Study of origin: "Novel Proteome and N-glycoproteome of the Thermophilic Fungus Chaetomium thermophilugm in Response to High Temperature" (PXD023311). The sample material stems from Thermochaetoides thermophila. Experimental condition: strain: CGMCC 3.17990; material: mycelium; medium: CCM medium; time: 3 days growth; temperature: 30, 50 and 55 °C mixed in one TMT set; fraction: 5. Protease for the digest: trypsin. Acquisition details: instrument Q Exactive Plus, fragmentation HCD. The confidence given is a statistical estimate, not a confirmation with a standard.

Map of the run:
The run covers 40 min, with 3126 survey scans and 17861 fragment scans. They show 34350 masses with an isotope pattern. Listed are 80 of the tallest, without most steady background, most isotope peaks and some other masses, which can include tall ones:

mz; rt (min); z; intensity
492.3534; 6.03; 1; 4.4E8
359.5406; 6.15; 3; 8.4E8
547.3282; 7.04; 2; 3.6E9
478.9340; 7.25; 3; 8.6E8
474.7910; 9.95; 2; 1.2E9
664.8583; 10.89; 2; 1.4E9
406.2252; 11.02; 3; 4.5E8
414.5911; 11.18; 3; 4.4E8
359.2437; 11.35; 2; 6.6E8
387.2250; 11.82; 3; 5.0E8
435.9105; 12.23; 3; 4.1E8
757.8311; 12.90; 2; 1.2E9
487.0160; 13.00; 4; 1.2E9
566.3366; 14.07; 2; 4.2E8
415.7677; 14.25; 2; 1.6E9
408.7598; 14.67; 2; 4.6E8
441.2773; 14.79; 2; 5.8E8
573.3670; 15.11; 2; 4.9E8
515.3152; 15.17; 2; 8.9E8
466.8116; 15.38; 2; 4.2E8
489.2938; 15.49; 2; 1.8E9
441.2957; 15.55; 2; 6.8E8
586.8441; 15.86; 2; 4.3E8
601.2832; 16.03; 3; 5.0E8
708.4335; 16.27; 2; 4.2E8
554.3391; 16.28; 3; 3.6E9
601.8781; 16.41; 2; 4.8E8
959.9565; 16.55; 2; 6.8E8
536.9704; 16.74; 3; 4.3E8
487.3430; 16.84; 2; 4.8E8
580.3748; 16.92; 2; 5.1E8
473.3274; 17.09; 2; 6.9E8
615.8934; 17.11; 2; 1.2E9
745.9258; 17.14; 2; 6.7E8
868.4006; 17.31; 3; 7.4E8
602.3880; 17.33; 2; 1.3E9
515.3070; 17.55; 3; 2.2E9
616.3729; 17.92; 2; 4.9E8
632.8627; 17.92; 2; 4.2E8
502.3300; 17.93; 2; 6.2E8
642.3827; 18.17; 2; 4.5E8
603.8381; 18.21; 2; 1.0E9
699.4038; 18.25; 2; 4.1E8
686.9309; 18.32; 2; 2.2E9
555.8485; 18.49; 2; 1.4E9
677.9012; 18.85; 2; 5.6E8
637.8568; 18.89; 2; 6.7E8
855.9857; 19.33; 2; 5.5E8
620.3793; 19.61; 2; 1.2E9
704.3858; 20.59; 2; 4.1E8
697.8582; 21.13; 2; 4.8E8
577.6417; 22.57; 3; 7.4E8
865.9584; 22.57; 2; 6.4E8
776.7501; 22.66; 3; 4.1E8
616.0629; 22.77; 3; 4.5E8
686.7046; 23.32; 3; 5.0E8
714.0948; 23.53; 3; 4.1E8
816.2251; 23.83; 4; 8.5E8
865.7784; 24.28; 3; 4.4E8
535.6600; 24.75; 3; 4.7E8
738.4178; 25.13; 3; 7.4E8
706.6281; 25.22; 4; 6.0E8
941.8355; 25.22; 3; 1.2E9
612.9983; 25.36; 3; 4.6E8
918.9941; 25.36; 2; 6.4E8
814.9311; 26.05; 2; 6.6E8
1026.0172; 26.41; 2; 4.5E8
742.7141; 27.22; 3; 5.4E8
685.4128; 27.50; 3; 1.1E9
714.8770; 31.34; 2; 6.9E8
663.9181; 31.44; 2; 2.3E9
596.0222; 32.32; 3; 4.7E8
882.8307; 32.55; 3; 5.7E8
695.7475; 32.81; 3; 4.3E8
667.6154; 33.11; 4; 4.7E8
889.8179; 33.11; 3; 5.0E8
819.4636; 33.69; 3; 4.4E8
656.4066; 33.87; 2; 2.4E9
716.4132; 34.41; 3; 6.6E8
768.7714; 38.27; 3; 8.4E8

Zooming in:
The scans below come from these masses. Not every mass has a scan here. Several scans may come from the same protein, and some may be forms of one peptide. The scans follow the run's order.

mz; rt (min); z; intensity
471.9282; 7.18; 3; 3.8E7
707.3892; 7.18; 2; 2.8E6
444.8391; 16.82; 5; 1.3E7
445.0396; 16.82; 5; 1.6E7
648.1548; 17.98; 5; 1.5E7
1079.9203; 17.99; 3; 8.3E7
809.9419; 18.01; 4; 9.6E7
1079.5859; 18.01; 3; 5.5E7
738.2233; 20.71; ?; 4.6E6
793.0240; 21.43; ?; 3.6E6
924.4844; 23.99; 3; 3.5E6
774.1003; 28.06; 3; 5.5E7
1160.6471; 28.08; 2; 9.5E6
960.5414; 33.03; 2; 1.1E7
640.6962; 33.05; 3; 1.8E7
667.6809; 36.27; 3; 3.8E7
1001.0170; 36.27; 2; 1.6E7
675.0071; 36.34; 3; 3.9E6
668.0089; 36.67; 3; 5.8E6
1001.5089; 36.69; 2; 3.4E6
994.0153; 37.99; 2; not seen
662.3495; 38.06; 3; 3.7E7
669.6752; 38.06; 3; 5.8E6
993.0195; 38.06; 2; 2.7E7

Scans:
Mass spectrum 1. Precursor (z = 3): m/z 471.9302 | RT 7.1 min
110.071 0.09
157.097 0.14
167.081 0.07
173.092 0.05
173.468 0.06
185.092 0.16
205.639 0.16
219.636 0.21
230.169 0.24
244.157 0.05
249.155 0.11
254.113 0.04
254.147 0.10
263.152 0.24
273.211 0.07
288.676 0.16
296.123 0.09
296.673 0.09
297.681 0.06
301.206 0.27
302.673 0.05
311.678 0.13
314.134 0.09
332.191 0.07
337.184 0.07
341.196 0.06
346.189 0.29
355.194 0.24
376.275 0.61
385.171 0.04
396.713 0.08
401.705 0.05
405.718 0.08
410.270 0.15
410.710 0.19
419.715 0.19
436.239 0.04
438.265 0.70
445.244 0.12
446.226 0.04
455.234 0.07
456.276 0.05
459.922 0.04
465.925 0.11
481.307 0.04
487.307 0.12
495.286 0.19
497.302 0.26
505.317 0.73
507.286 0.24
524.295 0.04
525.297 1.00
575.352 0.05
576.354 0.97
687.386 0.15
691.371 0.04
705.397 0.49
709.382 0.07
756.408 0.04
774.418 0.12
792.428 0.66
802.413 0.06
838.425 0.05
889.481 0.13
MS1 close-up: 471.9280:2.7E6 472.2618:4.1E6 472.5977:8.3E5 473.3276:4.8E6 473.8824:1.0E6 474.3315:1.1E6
Annotated peaks: y1 +K(tmt) at 376.275; y2 +E at 505.317; y3 +A at 576.354; y4 +E at 705.397; y5 +S at 792.428; y6 +P at 889.481; y6^2+ at 445.244; b1 +(tmt)-A at 301.206; b2 +H at 438.265; b2^2+ at 219.636; b3 +S at 525.297; b3^2+ at 263.152; b4^2+ +P at 311.678; b5 +S at 709.382; b5^2+ at 355.194; b6 +E at 838.425; b6^2+ at 419.715; b7^2+ +A at 455.234; y2-H2O at 487.307; y2-H2O^2+ at 244.157; y4-H2O at 687.386; y5-H2O at 774.418; y6-H2O^2+ at 436.239; b3-H2O at 507.286; b3-H2O^2+ at 254.147; b4-H2O^2+ at 302.673; b5-H2O at 691.371; b5-H2O^2+ at 346.189; b6-H2O^2+ at 410.710; b7-H2O^2+ at 446.226; a1 at 273.211; a2 at 410.270; a3 at 497.302; prec-H2O^3+ at 465.925; SP-CO internal at 157.097; SP-H2O internal at 167.081; SP internal at 185.092; PSE-H2O internal at 296.123; PSE internal at 314.134; PSEA internal at 385.171; imm H at 110.071; tag ion at 230.169
First choice: (tmt)-AHSPSEAEK(tmt) (prob. 99%)

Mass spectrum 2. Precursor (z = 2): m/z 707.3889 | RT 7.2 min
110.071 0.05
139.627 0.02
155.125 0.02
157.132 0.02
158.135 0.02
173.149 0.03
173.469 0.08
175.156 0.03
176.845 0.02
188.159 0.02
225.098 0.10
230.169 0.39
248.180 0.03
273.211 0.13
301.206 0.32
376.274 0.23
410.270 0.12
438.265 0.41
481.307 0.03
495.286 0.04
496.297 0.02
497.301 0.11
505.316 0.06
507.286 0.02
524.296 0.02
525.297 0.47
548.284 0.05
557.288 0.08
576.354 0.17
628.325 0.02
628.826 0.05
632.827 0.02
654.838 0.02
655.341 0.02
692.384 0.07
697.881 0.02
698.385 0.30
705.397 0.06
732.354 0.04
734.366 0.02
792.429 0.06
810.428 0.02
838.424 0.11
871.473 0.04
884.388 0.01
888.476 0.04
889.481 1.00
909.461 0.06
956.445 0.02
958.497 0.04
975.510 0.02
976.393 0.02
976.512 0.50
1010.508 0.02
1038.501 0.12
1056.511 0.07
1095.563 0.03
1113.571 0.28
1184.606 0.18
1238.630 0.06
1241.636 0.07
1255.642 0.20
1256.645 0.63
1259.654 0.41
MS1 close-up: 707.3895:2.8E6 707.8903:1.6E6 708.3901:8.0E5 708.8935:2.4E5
The same neutral mass as scan 1, at another charge and at about the same time. The peaks in common include that scan's b3, b6, y1, y2, y3, y4, y5 and y6.
Annotated peaks: y1 +K(tmt) at 376.274; y2 +E at 505.316; y3 +A at 576.354; y4 +E at 705.397; y5 +S at 792.429; y6 +P at 889.481; y7 +S at 976.512; y8 +H at 1113.571; y8^2+ at 557.288; b1 +(tmt)-A at 301.206; b2 +H at 438.265; b3 +S at 525.297; b6 +PSE at 838.424; b7 +A at 909.461; b8 +E at 1038.501; y6-H2O at 871.473; y7-H2O at 958.497; y8-H2O at 1095.563; y8-H2O^2+ at 548.284; b3-H2O at 507.286; a1 at 273.211; a2 at 410.270; a3 at 497.301; a6 at 810.428; a8 at 1010.508; prec-H2O^2+ at 698.385; HS internal at 225.098; imm H at 110.071; tag ion at 230.169
First choice: (tmt)-AHSPSEAEK(tmt) (prob. 99%)

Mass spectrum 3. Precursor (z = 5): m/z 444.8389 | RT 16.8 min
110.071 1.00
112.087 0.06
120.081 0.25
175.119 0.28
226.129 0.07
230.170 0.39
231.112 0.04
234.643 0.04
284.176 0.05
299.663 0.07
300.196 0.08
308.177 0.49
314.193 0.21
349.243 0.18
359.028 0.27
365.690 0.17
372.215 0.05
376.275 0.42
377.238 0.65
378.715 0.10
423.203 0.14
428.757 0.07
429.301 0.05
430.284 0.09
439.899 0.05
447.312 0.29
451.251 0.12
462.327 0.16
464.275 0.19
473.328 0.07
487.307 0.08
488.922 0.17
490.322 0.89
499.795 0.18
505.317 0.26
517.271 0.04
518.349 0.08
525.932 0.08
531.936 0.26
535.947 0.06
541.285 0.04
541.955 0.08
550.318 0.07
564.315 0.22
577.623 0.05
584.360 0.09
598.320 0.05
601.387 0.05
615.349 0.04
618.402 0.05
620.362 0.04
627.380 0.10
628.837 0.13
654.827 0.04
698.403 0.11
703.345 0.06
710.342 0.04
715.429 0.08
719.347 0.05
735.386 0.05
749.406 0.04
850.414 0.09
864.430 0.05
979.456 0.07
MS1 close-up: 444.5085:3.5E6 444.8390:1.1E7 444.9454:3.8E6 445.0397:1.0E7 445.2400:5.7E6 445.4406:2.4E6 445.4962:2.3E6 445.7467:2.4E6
Annotated peaks: y1 +R at 175.119; y3^2+ +HR at 234.643; y4 +F at 615.349; y4^2+ at 308.177; y5^2+ +D at 365.690; y6^2+ +D at 423.203; y8^3+ +K(tmt)D at 439.899; y9^3+ +F at 488.922; y10^3+ +E at 531.936; y11^3+ +H at 577.623; b1 +(tmt)-F at 377.238; b2 +L at 490.322; b3 +H at 627.380; b3^2+ at 314.193; b4^2+ +E at 378.715; b9^3+ at 535.947; y3-NH3 at 451.251; y3-NH3^2+ at 226.129; y4-NH3 at 598.320; y4-NH3^2+ at 299.663; a1 at 349.243; a2 at 462.327; FK(tmt)D internal at 620.362; K(tmt)DDD internal at 703.345; FK(tmt)DD internal at 735.386; EFK(tmt)D internal at 749.406; imm H at 110.071; imm R-NH3 at 112.087; imm F at 120.081; tag ion at 230.170
First choice: (tmt)-FLHEFK(tmt)DDDFHRR (prob. 99%)

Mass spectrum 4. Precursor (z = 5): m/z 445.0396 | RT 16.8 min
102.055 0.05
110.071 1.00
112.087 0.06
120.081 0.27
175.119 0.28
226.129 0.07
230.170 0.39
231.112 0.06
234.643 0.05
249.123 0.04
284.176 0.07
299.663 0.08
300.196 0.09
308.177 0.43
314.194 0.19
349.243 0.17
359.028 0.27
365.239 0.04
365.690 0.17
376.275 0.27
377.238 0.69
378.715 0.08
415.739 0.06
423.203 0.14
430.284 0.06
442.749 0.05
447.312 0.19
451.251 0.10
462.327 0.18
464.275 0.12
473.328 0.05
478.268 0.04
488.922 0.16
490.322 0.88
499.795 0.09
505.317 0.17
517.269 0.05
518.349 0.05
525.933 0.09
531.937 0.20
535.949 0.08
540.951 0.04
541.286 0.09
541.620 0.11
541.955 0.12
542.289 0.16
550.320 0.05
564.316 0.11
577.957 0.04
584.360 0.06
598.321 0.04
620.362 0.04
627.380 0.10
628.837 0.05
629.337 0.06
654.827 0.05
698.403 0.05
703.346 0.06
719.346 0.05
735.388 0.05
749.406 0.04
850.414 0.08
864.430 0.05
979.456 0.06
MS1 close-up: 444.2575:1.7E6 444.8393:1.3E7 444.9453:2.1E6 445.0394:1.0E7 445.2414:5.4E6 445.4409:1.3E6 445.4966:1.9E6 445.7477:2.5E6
Annotated peaks: y1 +R at 175.119; y3^2+ +HR at 234.643; y4^2+ +F at 308.177; y5^2+ +D at 365.690; y6^2+ +D at 423.203; y9^3+ +FK(tmt)D at 488.922; y10^3+ +E at 531.937; b1 +(tmt)-F at 377.238; b2 +L at 490.322; b3 +H at 627.380; b3^2+ at 314.194; b4^2+ +E at 378.715; b9^3+ at 535.949; y3-NH3 at 451.251; y3-NH3^2+ at 226.129; y4-NH3 at 598.321; y4-NH3^2+ at 299.663; a1 at 349.243; a2 at 462.327; FK(tmt)D internal at 620.362; K(tmt)DDD internal at 703.346; FK(tmt)DD internal at 735.388; EFK(tmt)D internal at 749.406; imm E at 102.055; imm H at 110.071; imm R-NH3 at 112.087; imm F at 120.081; tag ion at 230.170
First choice: (tmt)-FLHEFK(tmt)DDDFHRR at M+1 (prob. 99%)

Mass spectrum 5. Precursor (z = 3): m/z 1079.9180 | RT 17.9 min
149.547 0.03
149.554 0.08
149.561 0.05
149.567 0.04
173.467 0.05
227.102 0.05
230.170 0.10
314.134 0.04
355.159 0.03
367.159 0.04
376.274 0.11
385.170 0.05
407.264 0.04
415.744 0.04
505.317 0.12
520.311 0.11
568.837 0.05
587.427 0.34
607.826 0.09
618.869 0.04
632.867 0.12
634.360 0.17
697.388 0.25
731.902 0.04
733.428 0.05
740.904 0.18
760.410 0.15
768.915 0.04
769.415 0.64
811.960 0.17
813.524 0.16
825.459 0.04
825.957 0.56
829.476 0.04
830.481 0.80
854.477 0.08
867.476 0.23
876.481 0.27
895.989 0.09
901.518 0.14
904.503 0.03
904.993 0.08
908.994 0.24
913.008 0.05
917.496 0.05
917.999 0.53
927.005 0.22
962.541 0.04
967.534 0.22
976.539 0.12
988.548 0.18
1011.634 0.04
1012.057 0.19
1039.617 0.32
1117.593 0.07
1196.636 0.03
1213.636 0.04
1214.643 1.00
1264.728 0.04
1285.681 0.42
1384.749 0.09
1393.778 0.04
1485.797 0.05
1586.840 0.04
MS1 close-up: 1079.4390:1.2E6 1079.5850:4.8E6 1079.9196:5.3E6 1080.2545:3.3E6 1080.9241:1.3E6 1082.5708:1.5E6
Annotated peaks: y1 +K(tmt) at 376.274; y2 +E at 505.317; y3 +E at 634.360; y4 +V at 733.428; y5 +P at 830.481; y5^2+ at 415.744; y6 +A at 901.518; y7 +S at 988.548; y8 +E at 1117.593; y9 +P at 1214.643; y9^2+ at 607.826; y10 +A at 1285.681; y11 +V at 1384.749; y12 +T at 1485.797; y13 +T at 1586.840; b1 +(tmt)-K(tmt) at 587.427; b3 +PE at 813.524; b3^2+ at 407.264; b5 +PE at 1039.617; b5^2+ at 520.311; b6^2+ +P at 568.837; b7 +Q at 1264.728; b7^2+ at 632.867; b8 +E at 1393.778; b8^2+ at 697.388; b9^2+ +S at 740.904; b10^2+ +G at 769.415; b11^2+ +I at 825.957; b12^2+ +T at 876.481; b13^2+ +T at 927.005; b14^2+ +V at 976.539; b15^2+ +A at 1012.057; y9-H2O at 1196.636; b9-H2O^2+ at 731.902; b10-H2O^2+ at 760.410; b12-H2O^2+ at 867.476; b13-H2O^2+ at 917.999; b14-H2O^2+ at 967.534; PE internal at 227.102; PES internal at 314.134; EPQ internal at 355.159; APES internal at 385.170; tag ion at 230.170
First choice: (tmt)-K(tmt)PEPEPQESGITTVAPESAPVEEK(tmt) at M+1 (prob. 99%)

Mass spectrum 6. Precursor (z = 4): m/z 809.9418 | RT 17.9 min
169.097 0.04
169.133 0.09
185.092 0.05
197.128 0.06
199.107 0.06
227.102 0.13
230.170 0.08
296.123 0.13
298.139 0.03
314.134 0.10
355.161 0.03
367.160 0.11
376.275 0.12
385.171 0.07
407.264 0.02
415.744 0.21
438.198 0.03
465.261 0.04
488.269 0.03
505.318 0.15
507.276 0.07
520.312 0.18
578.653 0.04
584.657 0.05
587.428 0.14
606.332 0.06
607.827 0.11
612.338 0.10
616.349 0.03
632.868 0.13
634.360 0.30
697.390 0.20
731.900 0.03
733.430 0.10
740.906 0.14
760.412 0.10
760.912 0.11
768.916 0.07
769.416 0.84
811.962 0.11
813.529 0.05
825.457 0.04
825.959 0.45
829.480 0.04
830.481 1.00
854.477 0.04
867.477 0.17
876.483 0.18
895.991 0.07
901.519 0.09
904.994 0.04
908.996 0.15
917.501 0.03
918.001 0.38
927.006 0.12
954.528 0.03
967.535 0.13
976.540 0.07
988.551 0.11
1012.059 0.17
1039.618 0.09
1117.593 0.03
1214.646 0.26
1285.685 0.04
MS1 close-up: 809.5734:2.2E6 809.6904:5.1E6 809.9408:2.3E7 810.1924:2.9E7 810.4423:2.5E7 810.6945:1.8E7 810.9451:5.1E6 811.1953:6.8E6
Annotated peaks: y1 +K(tmt) at 376.275; y2 +E at 505.318; y3 +E at 634.360; y4 +V at 733.430; y5 +P at 830.481; y5^2+ at 415.744; y6 +A at 901.519; y7 +S at 988.551; y8 +E at 1117.593; y9 +P at 1214.646; y9^2+ at 607.827; y10 +A at 1285.685; b1 +(tmt)-K(tmt) at 587.428; b3 +PE at 813.529; b3^2+ at 407.264; b5 +PE at 1039.618; b5^2+ at 520.312; b7^2+ +PQ at 632.868; b8^2+ +E at 697.390; b9^2+ +S at 740.906; b10^2+ +G at 769.416; b11^2+ +I at 825.959; b12^2+ +T at 876.483; b13^2+ +T at 927.006; b14^2+ +V at 976.540; b15^2+ +A at 1012.059; y3-H2O at 616.349; b9-H2O^2+ at 731.900; b10-H2O^2+ at 760.412; b12-H2O^2+ at 867.477; b13-H2O^2+ at 918.001; b14-H2O^2+ at 967.535; AP internal at 169.097; PV-CO internal at 169.133; PV internal at 197.128; PE-CO internal at 199.107; PE internal at 227.102; PES-H2O internal at 296.123; APE internal at 298.139; PES internal at 314.134; EPQ internal at 355.161; APES internal at 385.171; tag ion at 230.170; b10-H2O^2+ M+1 at 760.912
First choice: (tmt)-K(tmt)PEPEPQESGITTVAPESAPVEEK(tmt) (prob. 99%)

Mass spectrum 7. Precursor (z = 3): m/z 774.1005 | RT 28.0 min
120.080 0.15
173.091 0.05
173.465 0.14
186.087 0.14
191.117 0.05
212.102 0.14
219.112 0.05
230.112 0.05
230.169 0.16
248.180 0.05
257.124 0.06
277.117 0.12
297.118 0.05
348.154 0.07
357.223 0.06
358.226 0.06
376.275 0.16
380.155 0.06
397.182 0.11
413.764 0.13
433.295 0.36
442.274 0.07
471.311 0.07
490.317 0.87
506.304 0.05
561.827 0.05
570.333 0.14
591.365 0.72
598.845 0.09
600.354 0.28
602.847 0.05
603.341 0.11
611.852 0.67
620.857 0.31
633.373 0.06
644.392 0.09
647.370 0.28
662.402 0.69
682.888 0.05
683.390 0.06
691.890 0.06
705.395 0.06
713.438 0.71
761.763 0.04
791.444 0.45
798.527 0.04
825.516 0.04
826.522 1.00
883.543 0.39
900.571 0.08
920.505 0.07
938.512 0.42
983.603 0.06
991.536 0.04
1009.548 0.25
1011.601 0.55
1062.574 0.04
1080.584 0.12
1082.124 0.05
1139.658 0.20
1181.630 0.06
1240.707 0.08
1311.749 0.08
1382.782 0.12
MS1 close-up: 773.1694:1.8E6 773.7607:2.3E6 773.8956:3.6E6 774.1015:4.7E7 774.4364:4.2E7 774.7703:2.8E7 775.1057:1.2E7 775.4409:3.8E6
Annotated peaks: y1 +K(tmt) at 376.275; y2 +G at 433.295; y3 +G at 490.317; y4 +T at 591.365; y5 +A at 662.402; y6 +E at 791.444; y7 +F at 938.512; y8 +A at 1009.548; y9 +A at 1080.584; y10 +T at 1181.630; b1 +(tmt)-Q at 358.226; b2 +I at 471.311; b3 +E at 600.354; b4 +L at 713.438; b5 +L at 826.522; b6 +G at 883.543; b7 +Q at 1011.601; b8 +Q at 1139.658; b9 +T at 1240.707; b10 +A at 1311.749; b11 +A at 1382.782; y5-H2O at 644.392; y7-H2O at 920.505; y8-H2O at 991.536; y9-H2O at 1062.574; a5 at 798.527; a7 at 983.603; TA internal at 173.091; GQ internal at 186.087; AF-CO internal at 191.117; QT-H2O internal at 212.102; AF internal at 219.112; QT internal at 230.112; QQ internal at 257.124; FE internal at 277.117; AFE internal at 348.154; imm F at 120.080; tag ion at 230.169
First choice: (tmt)-QIELLGQQTAAFEATGGK(tmt) (prob. 99%)

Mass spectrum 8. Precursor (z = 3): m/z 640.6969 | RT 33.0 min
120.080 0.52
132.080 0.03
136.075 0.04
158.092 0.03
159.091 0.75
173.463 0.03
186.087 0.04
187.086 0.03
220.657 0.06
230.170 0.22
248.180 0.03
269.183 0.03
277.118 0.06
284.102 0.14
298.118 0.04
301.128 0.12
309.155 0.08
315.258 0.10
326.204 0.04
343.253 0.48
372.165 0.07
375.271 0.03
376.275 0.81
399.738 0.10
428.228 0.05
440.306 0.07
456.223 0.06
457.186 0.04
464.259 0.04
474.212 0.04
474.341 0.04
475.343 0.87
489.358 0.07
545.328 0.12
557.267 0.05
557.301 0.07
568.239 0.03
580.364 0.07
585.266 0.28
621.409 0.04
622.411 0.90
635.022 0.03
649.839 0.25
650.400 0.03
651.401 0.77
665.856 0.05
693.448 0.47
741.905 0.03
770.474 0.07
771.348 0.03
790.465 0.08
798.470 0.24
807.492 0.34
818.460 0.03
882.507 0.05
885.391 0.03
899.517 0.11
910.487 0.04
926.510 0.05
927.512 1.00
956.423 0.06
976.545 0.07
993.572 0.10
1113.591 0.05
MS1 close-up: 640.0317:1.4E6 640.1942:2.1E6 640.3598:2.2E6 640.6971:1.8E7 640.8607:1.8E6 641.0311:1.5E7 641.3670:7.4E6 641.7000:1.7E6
Annotated peaks: y1 +K(tmt) at 376.275; y2 +V at 475.343; y3 +F at 622.411; y4 +A at 693.448; y5 +N at 807.492; y6 +W at 993.572; b1 +(tmt)-I at 343.253; b2 +P at 440.306; b4 +PN at 651.401; b5 +F at 798.470; b6 +E at 927.512; b7 +W at 1113.591; y5-NH3 at 790.465; y6-NH3 at 976.545; b6-NH3 at 910.487; a1 at 315.258; a5 at 770.474; a6 at 899.517; prec-NH3^3+ at 635.022; NA-CO internal at 158.092; NA internal at 186.087; FE internal at 277.118; WN internal at 301.128; PPN internal at 309.155; WNA internal at 372.165; PPNF internal at 456.223; PPNFE internal at 585.266; PPNFEW internal at 771.348; imm F at 120.080; imm W at 159.091; tag ion at 230.170
First choice: (tmt)-IPPNFEWNAFVK(tmt) (prob. 99%)

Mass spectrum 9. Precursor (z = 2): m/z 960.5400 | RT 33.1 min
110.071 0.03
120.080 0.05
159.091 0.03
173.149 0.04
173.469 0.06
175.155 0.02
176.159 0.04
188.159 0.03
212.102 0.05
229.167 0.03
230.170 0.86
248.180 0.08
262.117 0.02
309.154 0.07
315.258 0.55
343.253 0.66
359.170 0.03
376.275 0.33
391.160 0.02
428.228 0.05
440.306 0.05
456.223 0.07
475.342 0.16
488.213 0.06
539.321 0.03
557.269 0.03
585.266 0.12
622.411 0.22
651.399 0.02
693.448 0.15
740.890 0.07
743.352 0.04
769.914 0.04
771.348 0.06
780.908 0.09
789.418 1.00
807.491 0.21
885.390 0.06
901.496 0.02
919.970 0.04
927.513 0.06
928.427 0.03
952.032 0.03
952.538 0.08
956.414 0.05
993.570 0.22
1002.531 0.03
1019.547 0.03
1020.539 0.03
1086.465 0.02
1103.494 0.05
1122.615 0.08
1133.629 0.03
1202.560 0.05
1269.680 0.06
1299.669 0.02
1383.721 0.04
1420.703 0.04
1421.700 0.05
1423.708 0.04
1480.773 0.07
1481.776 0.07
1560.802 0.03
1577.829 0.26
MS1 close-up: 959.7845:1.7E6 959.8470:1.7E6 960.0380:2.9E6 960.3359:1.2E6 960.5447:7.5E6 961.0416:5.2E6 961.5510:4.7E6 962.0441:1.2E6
Same neutral mass as scan 8, at another charge and at about the same time. Recurring here: scan 8's b4, b6, y1, y2, y3, y4, y5 and y6.
Annotated peaks: y1 +K(tmt) at 376.275; y2 +V at 475.342; y3 +F at 622.411; y4 +A at 693.448; y5 +N at 807.491; y6 +W at 993.570; y7 +E at 1122.615; y8 +F at 1269.680; y9 +N at 1383.721; y10 +P at 1480.773; y10^2+ at 740.890; y11 +P at 1577.829; y11^2+ at 789.418; b1 +(tmt)-I at 343.253; b2 +P at 440.306; b4 +PN at 651.399; b6 +FE at 927.513; y11-NH3 at 1560.802; y11-NH3^2+ at 780.908; a1 at 315.258; prec-NH3^2+ at 952.032; PN internal at 212.102; NF internal at 262.117; PPN internal at 309.154; PNF internal at 359.170; NFE internal at 391.160; PPNF internal at 456.223; PNFE internal at 488.213; PPNFE internal at 585.266; PPNFEW internal at 771.348; imm F at 120.080; imm W at 159.091; tag ion at 230.170; y10 M+1 at 1481.776
First choice: (tmt)-IPPNFEWNAFVK(tmt) (prob. 99%)

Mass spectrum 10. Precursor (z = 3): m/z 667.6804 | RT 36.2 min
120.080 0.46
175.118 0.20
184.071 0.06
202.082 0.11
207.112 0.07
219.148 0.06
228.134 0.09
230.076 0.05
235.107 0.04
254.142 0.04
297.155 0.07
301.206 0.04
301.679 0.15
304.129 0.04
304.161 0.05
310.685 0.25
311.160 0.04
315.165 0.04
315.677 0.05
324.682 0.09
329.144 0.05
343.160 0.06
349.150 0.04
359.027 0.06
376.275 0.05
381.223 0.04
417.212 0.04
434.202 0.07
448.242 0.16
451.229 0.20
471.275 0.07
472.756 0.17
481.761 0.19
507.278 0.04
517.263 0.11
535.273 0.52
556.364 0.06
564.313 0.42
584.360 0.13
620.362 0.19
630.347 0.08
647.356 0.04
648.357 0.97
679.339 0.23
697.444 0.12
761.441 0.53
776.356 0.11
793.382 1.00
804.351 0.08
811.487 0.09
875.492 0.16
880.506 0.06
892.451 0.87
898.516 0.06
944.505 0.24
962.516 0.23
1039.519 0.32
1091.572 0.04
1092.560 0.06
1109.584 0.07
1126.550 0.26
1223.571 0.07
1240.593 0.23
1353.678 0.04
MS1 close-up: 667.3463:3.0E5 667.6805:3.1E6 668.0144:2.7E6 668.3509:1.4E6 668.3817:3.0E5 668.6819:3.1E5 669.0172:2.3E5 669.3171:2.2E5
Annotated peaks: y1 +R at 175.118; y2 +E at 304.161; y3 +F at 451.229; y4 +I at 564.313; y5 +D at 679.339; y6 +N at 793.382; y7 +V at 892.451; y8 +F at 1039.519; y9 +S at 1126.550; y10 +N at 1240.593; y11 +L at 1353.678; b1 +(tmt)-A at 301.206; b2 +M(ox) at 448.242; b3 +S at 535.273; b4 +I at 648.357; b5 +L at 761.441; b6 +N at 875.492; b7 +S at 962.516; b8 +F at 1109.584; y3-NH3 at 434.202; y6-NH3 at 776.356; y10-NH3 at 1223.571; b3-CH4SO at 471.275; b3-H2O at 517.263; b4-CH4SO at 584.360; b4-H2O at 630.347; b5-CH4SO at 697.444; b6-CH4SO at 811.487; b7-CH4SO at 898.516; b7-H2O at 944.505; b8-H2O at 1091.572; b8-NH3 at 1092.560; a3 at 507.278; a4 at 620.362; NS-H2O internal at 184.071; NS internal at 202.082; SF-CO internal at 207.112; LN internal at 228.134; ND internal at 230.076; SF internal at 235.107; LNS-H2O internal at 297.155; LNS internal at 315.165; VND internal at 329.144; NDI internal at 343.160; NSF internal at 349.150; imm F at 120.080
First choice: (tmt)-AM(ox)SILNSFVNDIFER (prob. 99%)

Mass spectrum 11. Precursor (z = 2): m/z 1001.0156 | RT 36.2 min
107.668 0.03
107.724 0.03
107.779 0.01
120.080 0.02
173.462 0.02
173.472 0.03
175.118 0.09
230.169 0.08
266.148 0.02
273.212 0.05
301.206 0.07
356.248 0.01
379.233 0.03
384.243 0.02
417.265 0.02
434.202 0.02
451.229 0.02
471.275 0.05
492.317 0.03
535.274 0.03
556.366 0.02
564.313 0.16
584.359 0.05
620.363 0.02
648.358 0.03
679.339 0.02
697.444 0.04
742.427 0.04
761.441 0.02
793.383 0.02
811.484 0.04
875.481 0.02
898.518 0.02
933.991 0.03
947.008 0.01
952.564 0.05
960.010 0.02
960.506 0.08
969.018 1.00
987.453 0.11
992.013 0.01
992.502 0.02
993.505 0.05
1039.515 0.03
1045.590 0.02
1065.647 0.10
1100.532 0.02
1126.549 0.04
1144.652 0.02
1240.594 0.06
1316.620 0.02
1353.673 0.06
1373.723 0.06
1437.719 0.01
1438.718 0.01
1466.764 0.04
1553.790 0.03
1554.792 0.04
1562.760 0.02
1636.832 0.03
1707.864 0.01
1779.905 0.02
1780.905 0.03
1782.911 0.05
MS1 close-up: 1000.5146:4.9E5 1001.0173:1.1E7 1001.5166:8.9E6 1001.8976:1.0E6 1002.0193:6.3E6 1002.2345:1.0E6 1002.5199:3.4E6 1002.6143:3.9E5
Same neutral mass as scan 10, in a different charge state and at about the same time. Shared peaks include scan 10's y3, y4, y5, y6, y8, y9, y10 and y11.
Annotated peaks: y1 +R at 175.118; y3 +FE at 451.229; y4 +I at 564.313; y5 +D at 679.339; y6 +N at 793.383; y8 +FV at 1039.515; y9 +S at 1126.549; y10 +N at 1240.594; y11 +L at 1353.673; y12 +I at 1466.764; y13 +S at 1553.790; b1 +(tmt)-A at 301.206; b3 +M(ox)S at 535.274; b4 +I at 648.358; b5 +L at 761.441; b6 +N at 875.481; b11 at 1437.719; y3-NH3 at 434.202; y14-CH4SO at 1636.832; b2-CH4SO at 384.243; b3-CH4SO at 471.275; b4-CH4SO at 584.359; b5-CH4SO at 697.444; b6-CH4SO at 811.484; b7-CH4SO at 898.518; b8-CH4SO at 1045.590; b9-CH4SO at 1144.652; b11-CH4SO at 1373.723; a1 at 273.212; a4 at 620.363; prec-CH4SO^2+ at 969.018; prec-H2O^2+ at 992.013; prec-NH3^2+ at 992.502; imm F at 120.080; tag ion at 230.169; b11 M+1 at 1438.718; y13 M+1 at 1554.792
First choice: (tmt)-AM(ox)SILNSFVNDIFER (prob. 99%)

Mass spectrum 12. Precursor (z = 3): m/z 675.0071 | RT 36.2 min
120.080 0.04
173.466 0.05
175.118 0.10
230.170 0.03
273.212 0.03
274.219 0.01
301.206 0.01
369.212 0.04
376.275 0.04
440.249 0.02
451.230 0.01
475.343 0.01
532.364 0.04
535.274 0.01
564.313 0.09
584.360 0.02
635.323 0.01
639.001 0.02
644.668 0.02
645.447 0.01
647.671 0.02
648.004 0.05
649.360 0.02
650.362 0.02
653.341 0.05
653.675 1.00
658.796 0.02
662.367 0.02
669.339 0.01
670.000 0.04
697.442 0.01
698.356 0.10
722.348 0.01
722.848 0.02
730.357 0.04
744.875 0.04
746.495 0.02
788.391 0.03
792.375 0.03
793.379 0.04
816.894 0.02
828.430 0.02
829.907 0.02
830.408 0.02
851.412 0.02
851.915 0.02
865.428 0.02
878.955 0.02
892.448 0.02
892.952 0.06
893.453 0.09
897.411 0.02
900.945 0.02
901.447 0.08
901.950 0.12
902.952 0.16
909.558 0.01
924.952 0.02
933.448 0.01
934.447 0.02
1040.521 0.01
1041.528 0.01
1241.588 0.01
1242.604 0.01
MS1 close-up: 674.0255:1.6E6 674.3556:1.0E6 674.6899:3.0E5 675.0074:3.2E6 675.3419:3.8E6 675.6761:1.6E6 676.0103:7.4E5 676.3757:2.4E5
Annotated peaks: none made
First choice: no confident match

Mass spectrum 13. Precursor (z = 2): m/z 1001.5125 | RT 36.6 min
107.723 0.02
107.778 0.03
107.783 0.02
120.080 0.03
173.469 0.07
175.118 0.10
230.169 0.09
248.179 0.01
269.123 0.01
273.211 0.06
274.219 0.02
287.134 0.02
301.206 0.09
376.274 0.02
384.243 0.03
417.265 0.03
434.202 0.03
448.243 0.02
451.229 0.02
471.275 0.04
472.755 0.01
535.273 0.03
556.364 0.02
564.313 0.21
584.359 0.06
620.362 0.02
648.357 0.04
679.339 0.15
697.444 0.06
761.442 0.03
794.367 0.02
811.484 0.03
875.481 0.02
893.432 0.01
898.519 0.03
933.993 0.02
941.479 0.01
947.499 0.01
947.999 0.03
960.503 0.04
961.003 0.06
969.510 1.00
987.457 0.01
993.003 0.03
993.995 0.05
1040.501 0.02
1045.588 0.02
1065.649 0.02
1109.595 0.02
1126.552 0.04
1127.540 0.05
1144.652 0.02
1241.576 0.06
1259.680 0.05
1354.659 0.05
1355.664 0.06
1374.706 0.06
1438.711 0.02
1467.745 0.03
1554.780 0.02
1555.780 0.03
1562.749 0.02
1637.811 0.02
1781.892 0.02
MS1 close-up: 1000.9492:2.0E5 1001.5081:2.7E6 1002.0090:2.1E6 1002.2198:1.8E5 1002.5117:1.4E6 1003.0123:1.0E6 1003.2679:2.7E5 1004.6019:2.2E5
Against scan 10, the neutral mass is about 0.99 Da heavier. Recurring here: scan 10's b3, b4, b5, b6, y1, y3, y4 and y5. Shifted by that mass: that scan's y6 to 794.367, y7 to 893.432, y8 to 1040.501, y9 to 1127.540, y10 to 1241.576.
Annotated peaks: y1 +R at 175.118; y3 +FE at 451.229; y4 +I at 564.313; y5 +D at 679.339; y6 +N(deam) at 794.367; y7 +V at 893.432; y8 +F at 1040.501; y9 +S at 1127.540; y10 +N at 1241.576; y11 +L at 1354.659; y12 +I at 1467.745; y13 +S at 1554.780; b1 +(tmt)-A at 301.206; b2 +M(ox) at 448.243; b3 +S at 535.273; b4 +I at 648.357; b5 +L at 761.442; b6 +N at 875.481; b11 at 1438.711; y2-NH3 at 287.134; y3-NH3 at 434.202; y14-CH4SO at 1637.811; b2-CH4SO at 384.243; b3-CH4SO at 471.275; b4-CH4SO at 584.359; b5-CH4SO at 697.444; b6-CH4SO at 811.484; b7-CH4SO at 898.519; b8-CH4SO at 1045.588; b9-CH4SO at 1144.652; b10-CH4SO at 1259.680; b11-CH4SO at 1374.706; a1 at 273.211; a4 at 620.362; prec-CH4SO^2+ at 969.510; prec-NH3^2+ at 993.003; imm F at 120.080; tag ion at 230.169; y11 M+1 at 1355.664; y13 M+1 at 1555.780
First choice: (tmt)-AM(ox)SILNSFVN(deam)DIFER (prob. 99%)

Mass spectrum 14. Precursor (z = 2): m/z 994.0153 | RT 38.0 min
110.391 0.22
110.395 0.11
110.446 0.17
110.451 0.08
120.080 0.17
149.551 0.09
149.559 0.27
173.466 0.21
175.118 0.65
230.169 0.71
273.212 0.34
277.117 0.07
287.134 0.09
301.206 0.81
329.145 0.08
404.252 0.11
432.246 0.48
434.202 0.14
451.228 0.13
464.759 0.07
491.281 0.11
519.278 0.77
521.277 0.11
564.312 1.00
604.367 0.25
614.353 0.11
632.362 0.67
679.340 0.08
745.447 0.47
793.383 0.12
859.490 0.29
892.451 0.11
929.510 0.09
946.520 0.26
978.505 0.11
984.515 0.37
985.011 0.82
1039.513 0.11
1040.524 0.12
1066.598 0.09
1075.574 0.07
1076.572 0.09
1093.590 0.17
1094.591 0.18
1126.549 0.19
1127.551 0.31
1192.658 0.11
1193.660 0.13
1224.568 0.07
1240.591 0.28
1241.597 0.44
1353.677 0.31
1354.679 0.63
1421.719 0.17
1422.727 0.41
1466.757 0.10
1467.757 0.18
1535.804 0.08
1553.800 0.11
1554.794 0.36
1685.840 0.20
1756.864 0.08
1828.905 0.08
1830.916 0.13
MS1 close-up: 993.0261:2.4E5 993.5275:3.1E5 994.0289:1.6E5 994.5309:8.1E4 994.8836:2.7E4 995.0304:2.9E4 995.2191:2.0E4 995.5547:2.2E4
Annotated peaks: y1 +R at 175.118; y3 +FE at 451.228; y4 +I at 564.312; y5 +D at 679.340; y6 +N at 793.383; y7 +V at 892.451; y8 +F at 1039.513; y9 +S at 1126.549; y10 +N at 1240.591; y11 +L at 1353.677; y12 +I at 1466.757; y13 +S at 1553.800; b1 +(tmt)-A at 301.206; b2 +M at 432.246; b3 +S at 519.278; b4 +I at 632.362; b5 +L at 745.447; b6 +N at 859.490; b7 +S at 946.520; b8 +F at 1093.590; b9 +V at 1192.658; b11 +ND at 1421.719; y2-NH3 at 287.134; y3-NH3 at 434.202; b4-H2O at 614.353; b8-H2O at 1075.574; a1 at 273.212; a2 at 404.252; a3 at 491.281; a4 at 604.367; prec-NH3^2+ at 984.515; FE internal at 277.117; VND internal at 329.145; imm F at 120.080; tag ion at 230.169; prec-NH3^2+ M+1 at 985.011; y8 M+1 at 1040.524; b8-H2O M+1 at 1076.572; b8 M+1 at 1094.591; y9 M+1 at 1127.551; b9 M+1 at 1193.660; y10 M+1 at 1241.597; y11 M+1 at 1354.679; b11 M+1 at 1422.727; y12 M+1 at 1467.757; y13 M+1 at 1554.794
First choice: (tmt)-AMSILNSFVNDIFER at M+2 (prob. 90%)

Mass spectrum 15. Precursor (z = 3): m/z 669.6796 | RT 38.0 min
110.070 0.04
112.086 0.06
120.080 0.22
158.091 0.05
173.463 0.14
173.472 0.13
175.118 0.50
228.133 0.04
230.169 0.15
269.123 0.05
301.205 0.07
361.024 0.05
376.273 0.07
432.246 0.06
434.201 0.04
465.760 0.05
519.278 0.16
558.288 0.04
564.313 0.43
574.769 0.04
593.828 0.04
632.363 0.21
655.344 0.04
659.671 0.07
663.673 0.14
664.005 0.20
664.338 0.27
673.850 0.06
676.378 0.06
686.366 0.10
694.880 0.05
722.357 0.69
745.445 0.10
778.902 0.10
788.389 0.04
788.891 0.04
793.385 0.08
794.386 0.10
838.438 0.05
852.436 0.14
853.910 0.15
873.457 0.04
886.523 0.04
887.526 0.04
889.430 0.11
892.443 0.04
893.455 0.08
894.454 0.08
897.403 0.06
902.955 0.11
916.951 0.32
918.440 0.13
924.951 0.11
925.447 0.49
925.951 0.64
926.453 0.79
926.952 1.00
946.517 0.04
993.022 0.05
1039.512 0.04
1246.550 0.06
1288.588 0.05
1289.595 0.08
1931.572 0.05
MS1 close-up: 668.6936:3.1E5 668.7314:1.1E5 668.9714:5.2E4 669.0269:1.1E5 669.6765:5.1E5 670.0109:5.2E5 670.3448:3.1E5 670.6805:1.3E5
Annotated peaks: none made
First choice: unidentified

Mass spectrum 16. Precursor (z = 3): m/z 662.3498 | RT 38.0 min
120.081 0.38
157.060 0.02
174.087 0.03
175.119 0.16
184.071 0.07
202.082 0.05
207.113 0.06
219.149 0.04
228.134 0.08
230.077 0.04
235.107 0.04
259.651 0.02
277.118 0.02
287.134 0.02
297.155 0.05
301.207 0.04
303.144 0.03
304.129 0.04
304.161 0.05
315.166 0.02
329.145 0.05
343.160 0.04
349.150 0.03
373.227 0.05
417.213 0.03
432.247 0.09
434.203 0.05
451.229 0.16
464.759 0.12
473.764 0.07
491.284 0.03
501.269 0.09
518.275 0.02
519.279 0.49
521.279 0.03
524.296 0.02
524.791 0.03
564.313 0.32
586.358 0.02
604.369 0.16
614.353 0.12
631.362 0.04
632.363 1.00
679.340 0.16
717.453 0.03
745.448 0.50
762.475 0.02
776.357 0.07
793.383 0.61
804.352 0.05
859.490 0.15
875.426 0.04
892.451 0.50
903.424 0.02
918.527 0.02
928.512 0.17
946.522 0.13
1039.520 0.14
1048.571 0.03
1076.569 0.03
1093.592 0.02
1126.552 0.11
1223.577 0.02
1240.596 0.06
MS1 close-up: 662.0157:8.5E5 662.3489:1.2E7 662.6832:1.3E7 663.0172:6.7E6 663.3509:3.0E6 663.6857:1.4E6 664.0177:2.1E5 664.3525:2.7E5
Relative to scan 11, the neutral mass is about 15.99 Da lighter. Recurring here: that scan's y1, y3, y4, y5, y6, y8, y9 and y10. Shifted by that mass: scan 11's b3 to 519.279, b4 to 632.363, b5 to 745.448, b6 to 859.490.
Annotated peaks: y1 +R at 175.119; y2 +E at 304.161; y3 +F at 451.229; y4 +I at 564.313; y5 +D at 679.340; y6 +N at 793.383; y7 +V at 892.451; y8 +F at 1039.520; y9 +S at 1126.552; y10 +N at 1240.596; b1 +(tmt)-A at 301.207; b2 +M at 432.247; b3 +S at 519.279; b4 +I at 632.363; b5 +L at 745.448; b6 +N at 859.490; b7 +S at 946.522; b8 +F at 1093.592; y2-NH3 at 287.134; y3-NH3 at 434.203; y6-NH3 at 776.357; y7-NH3 at 875.426; y10-NH3 at 1223.577; b3-H2O at 501.269; b4-H2O at 614.353; b7-H2O at 928.512; b8-NH3 at 1076.569; a3 at 491.284; a4 at 604.369; a5 at 717.453; a7 at 918.527; NS-CO internal at 174.087; NS-H2O internal at 184.071; NS internal at 202.082; SF-CO internal at 207.113; LN internal at 228.134; ND internal at 230.077; SF internal at 235.107; FE internal at 277.118; LNS-H2O internal at 297.155; LNS internal at 315.166; VND internal at 329.145; NDI internal at 343.160; NSF internal at 349.150; imm F at 120.081
First choice: (tmt)-AMSILNSFVNDIFER (prob. 99%)

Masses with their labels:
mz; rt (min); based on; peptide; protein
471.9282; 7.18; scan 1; (tmt)-AHSPSEAEK(tmt); PH domain-containing protein (G0S8Z2)
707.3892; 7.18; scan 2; (tmt)-AHSPSEAEK(tmt); PH domain-containing protein (G0S8Z2)
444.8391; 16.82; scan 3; (tmt)-FLHEFK(tmt)DDDFHRR; PH domain-containing protein (G0S8Z2)
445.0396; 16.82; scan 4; (tmt)-FLHEFK(tmt)DDDFHRR at M+1; PH domain-containing protein (G0S8Z2)
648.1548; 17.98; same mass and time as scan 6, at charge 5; (tmt)-K(tmt)PEPEPQESGITTVAPESAPVEEK(tmt); PH domain-containing protein (G0S8Z2)
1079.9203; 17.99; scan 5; (tmt)-K(tmt)PEPEPQESGITTVAPESAPVEEK(tmt) at M+1; PH domain-containing protein (G0S8Z2)
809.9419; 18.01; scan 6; (tmt)-K(tmt)PEPEPQESGITTVAPESAPVEEK(tmt); PH domain-containing protein (G0S8Z2)
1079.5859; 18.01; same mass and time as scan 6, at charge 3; (tmt)-K(tmt)PEPEPQESGITTVAPESAPVEEK(tmt); PH domain-containing protein (G0S8Z2)
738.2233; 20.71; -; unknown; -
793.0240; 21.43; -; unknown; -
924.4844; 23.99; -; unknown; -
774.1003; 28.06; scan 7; (tmt)-QIELLGQQTAAFEATGGK(tmt); PH domain-containing protein (G0S8Z2)
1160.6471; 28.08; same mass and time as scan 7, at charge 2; (tmt)-QIELLGQQTAAFEATGGK(tmt); PH domain-containing protein (G0S8Z2)
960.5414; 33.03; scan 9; (tmt)-IPPNFEWNAFVK(tmt); PH domain-containing protein (G0S8Z2)
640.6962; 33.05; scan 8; (tmt)-IPPNFEWNAFVK(tmt); PH domain-containing protein (G0S8Z2)
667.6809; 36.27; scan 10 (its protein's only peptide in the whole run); (tmt)-AM(ox)SILNSFVNDIFER; Histone H2B (G0SAY2) (rests on one peptide)
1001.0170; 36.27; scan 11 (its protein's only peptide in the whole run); (tmt)-AM(ox)SILNSFVNDIFER; Histone H2B (G0SAY2) (rests on one peptide)
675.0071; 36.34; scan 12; unknown; -
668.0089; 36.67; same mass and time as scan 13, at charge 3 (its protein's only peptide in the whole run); (tmt)-AM(ox)SILNSFVN(deam)DIFER; Histone H2B (G0SAY2) (rests on one peptide)
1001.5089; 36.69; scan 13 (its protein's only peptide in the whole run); (tmt)-AM(ox)SILNSFVN(deam)DIFER; Histone H2B (G0SAY2) (rests on one peptide)
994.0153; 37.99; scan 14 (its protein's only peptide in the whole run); (tmt)-AMSILNSFVNDIFER at M+2; Histone H2B (G0SAY2) (rests on one peptide)
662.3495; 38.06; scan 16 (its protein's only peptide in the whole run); (tmt)-AMSILNSFVNDIFER; Histone H2B (G0SAY2) (rests on one peptide)
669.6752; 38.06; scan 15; unknown; -
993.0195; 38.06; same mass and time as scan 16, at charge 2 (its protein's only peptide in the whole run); (tmt)-AMSILNSFVNDIFER; Histone H2B (G0SAY2) (rests on one peptide)

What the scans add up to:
- Scans 1, 2, 3, 4, 5, 6, 7, 8 and 9: 5 peptides of PH domain-containing protein (CTHT_0043960, G0S8Z2, Chaetomium thermophilum). These scans cover residues 224-241, 323-334, 395-407, 455-463 and 509-532 of its 550 residues.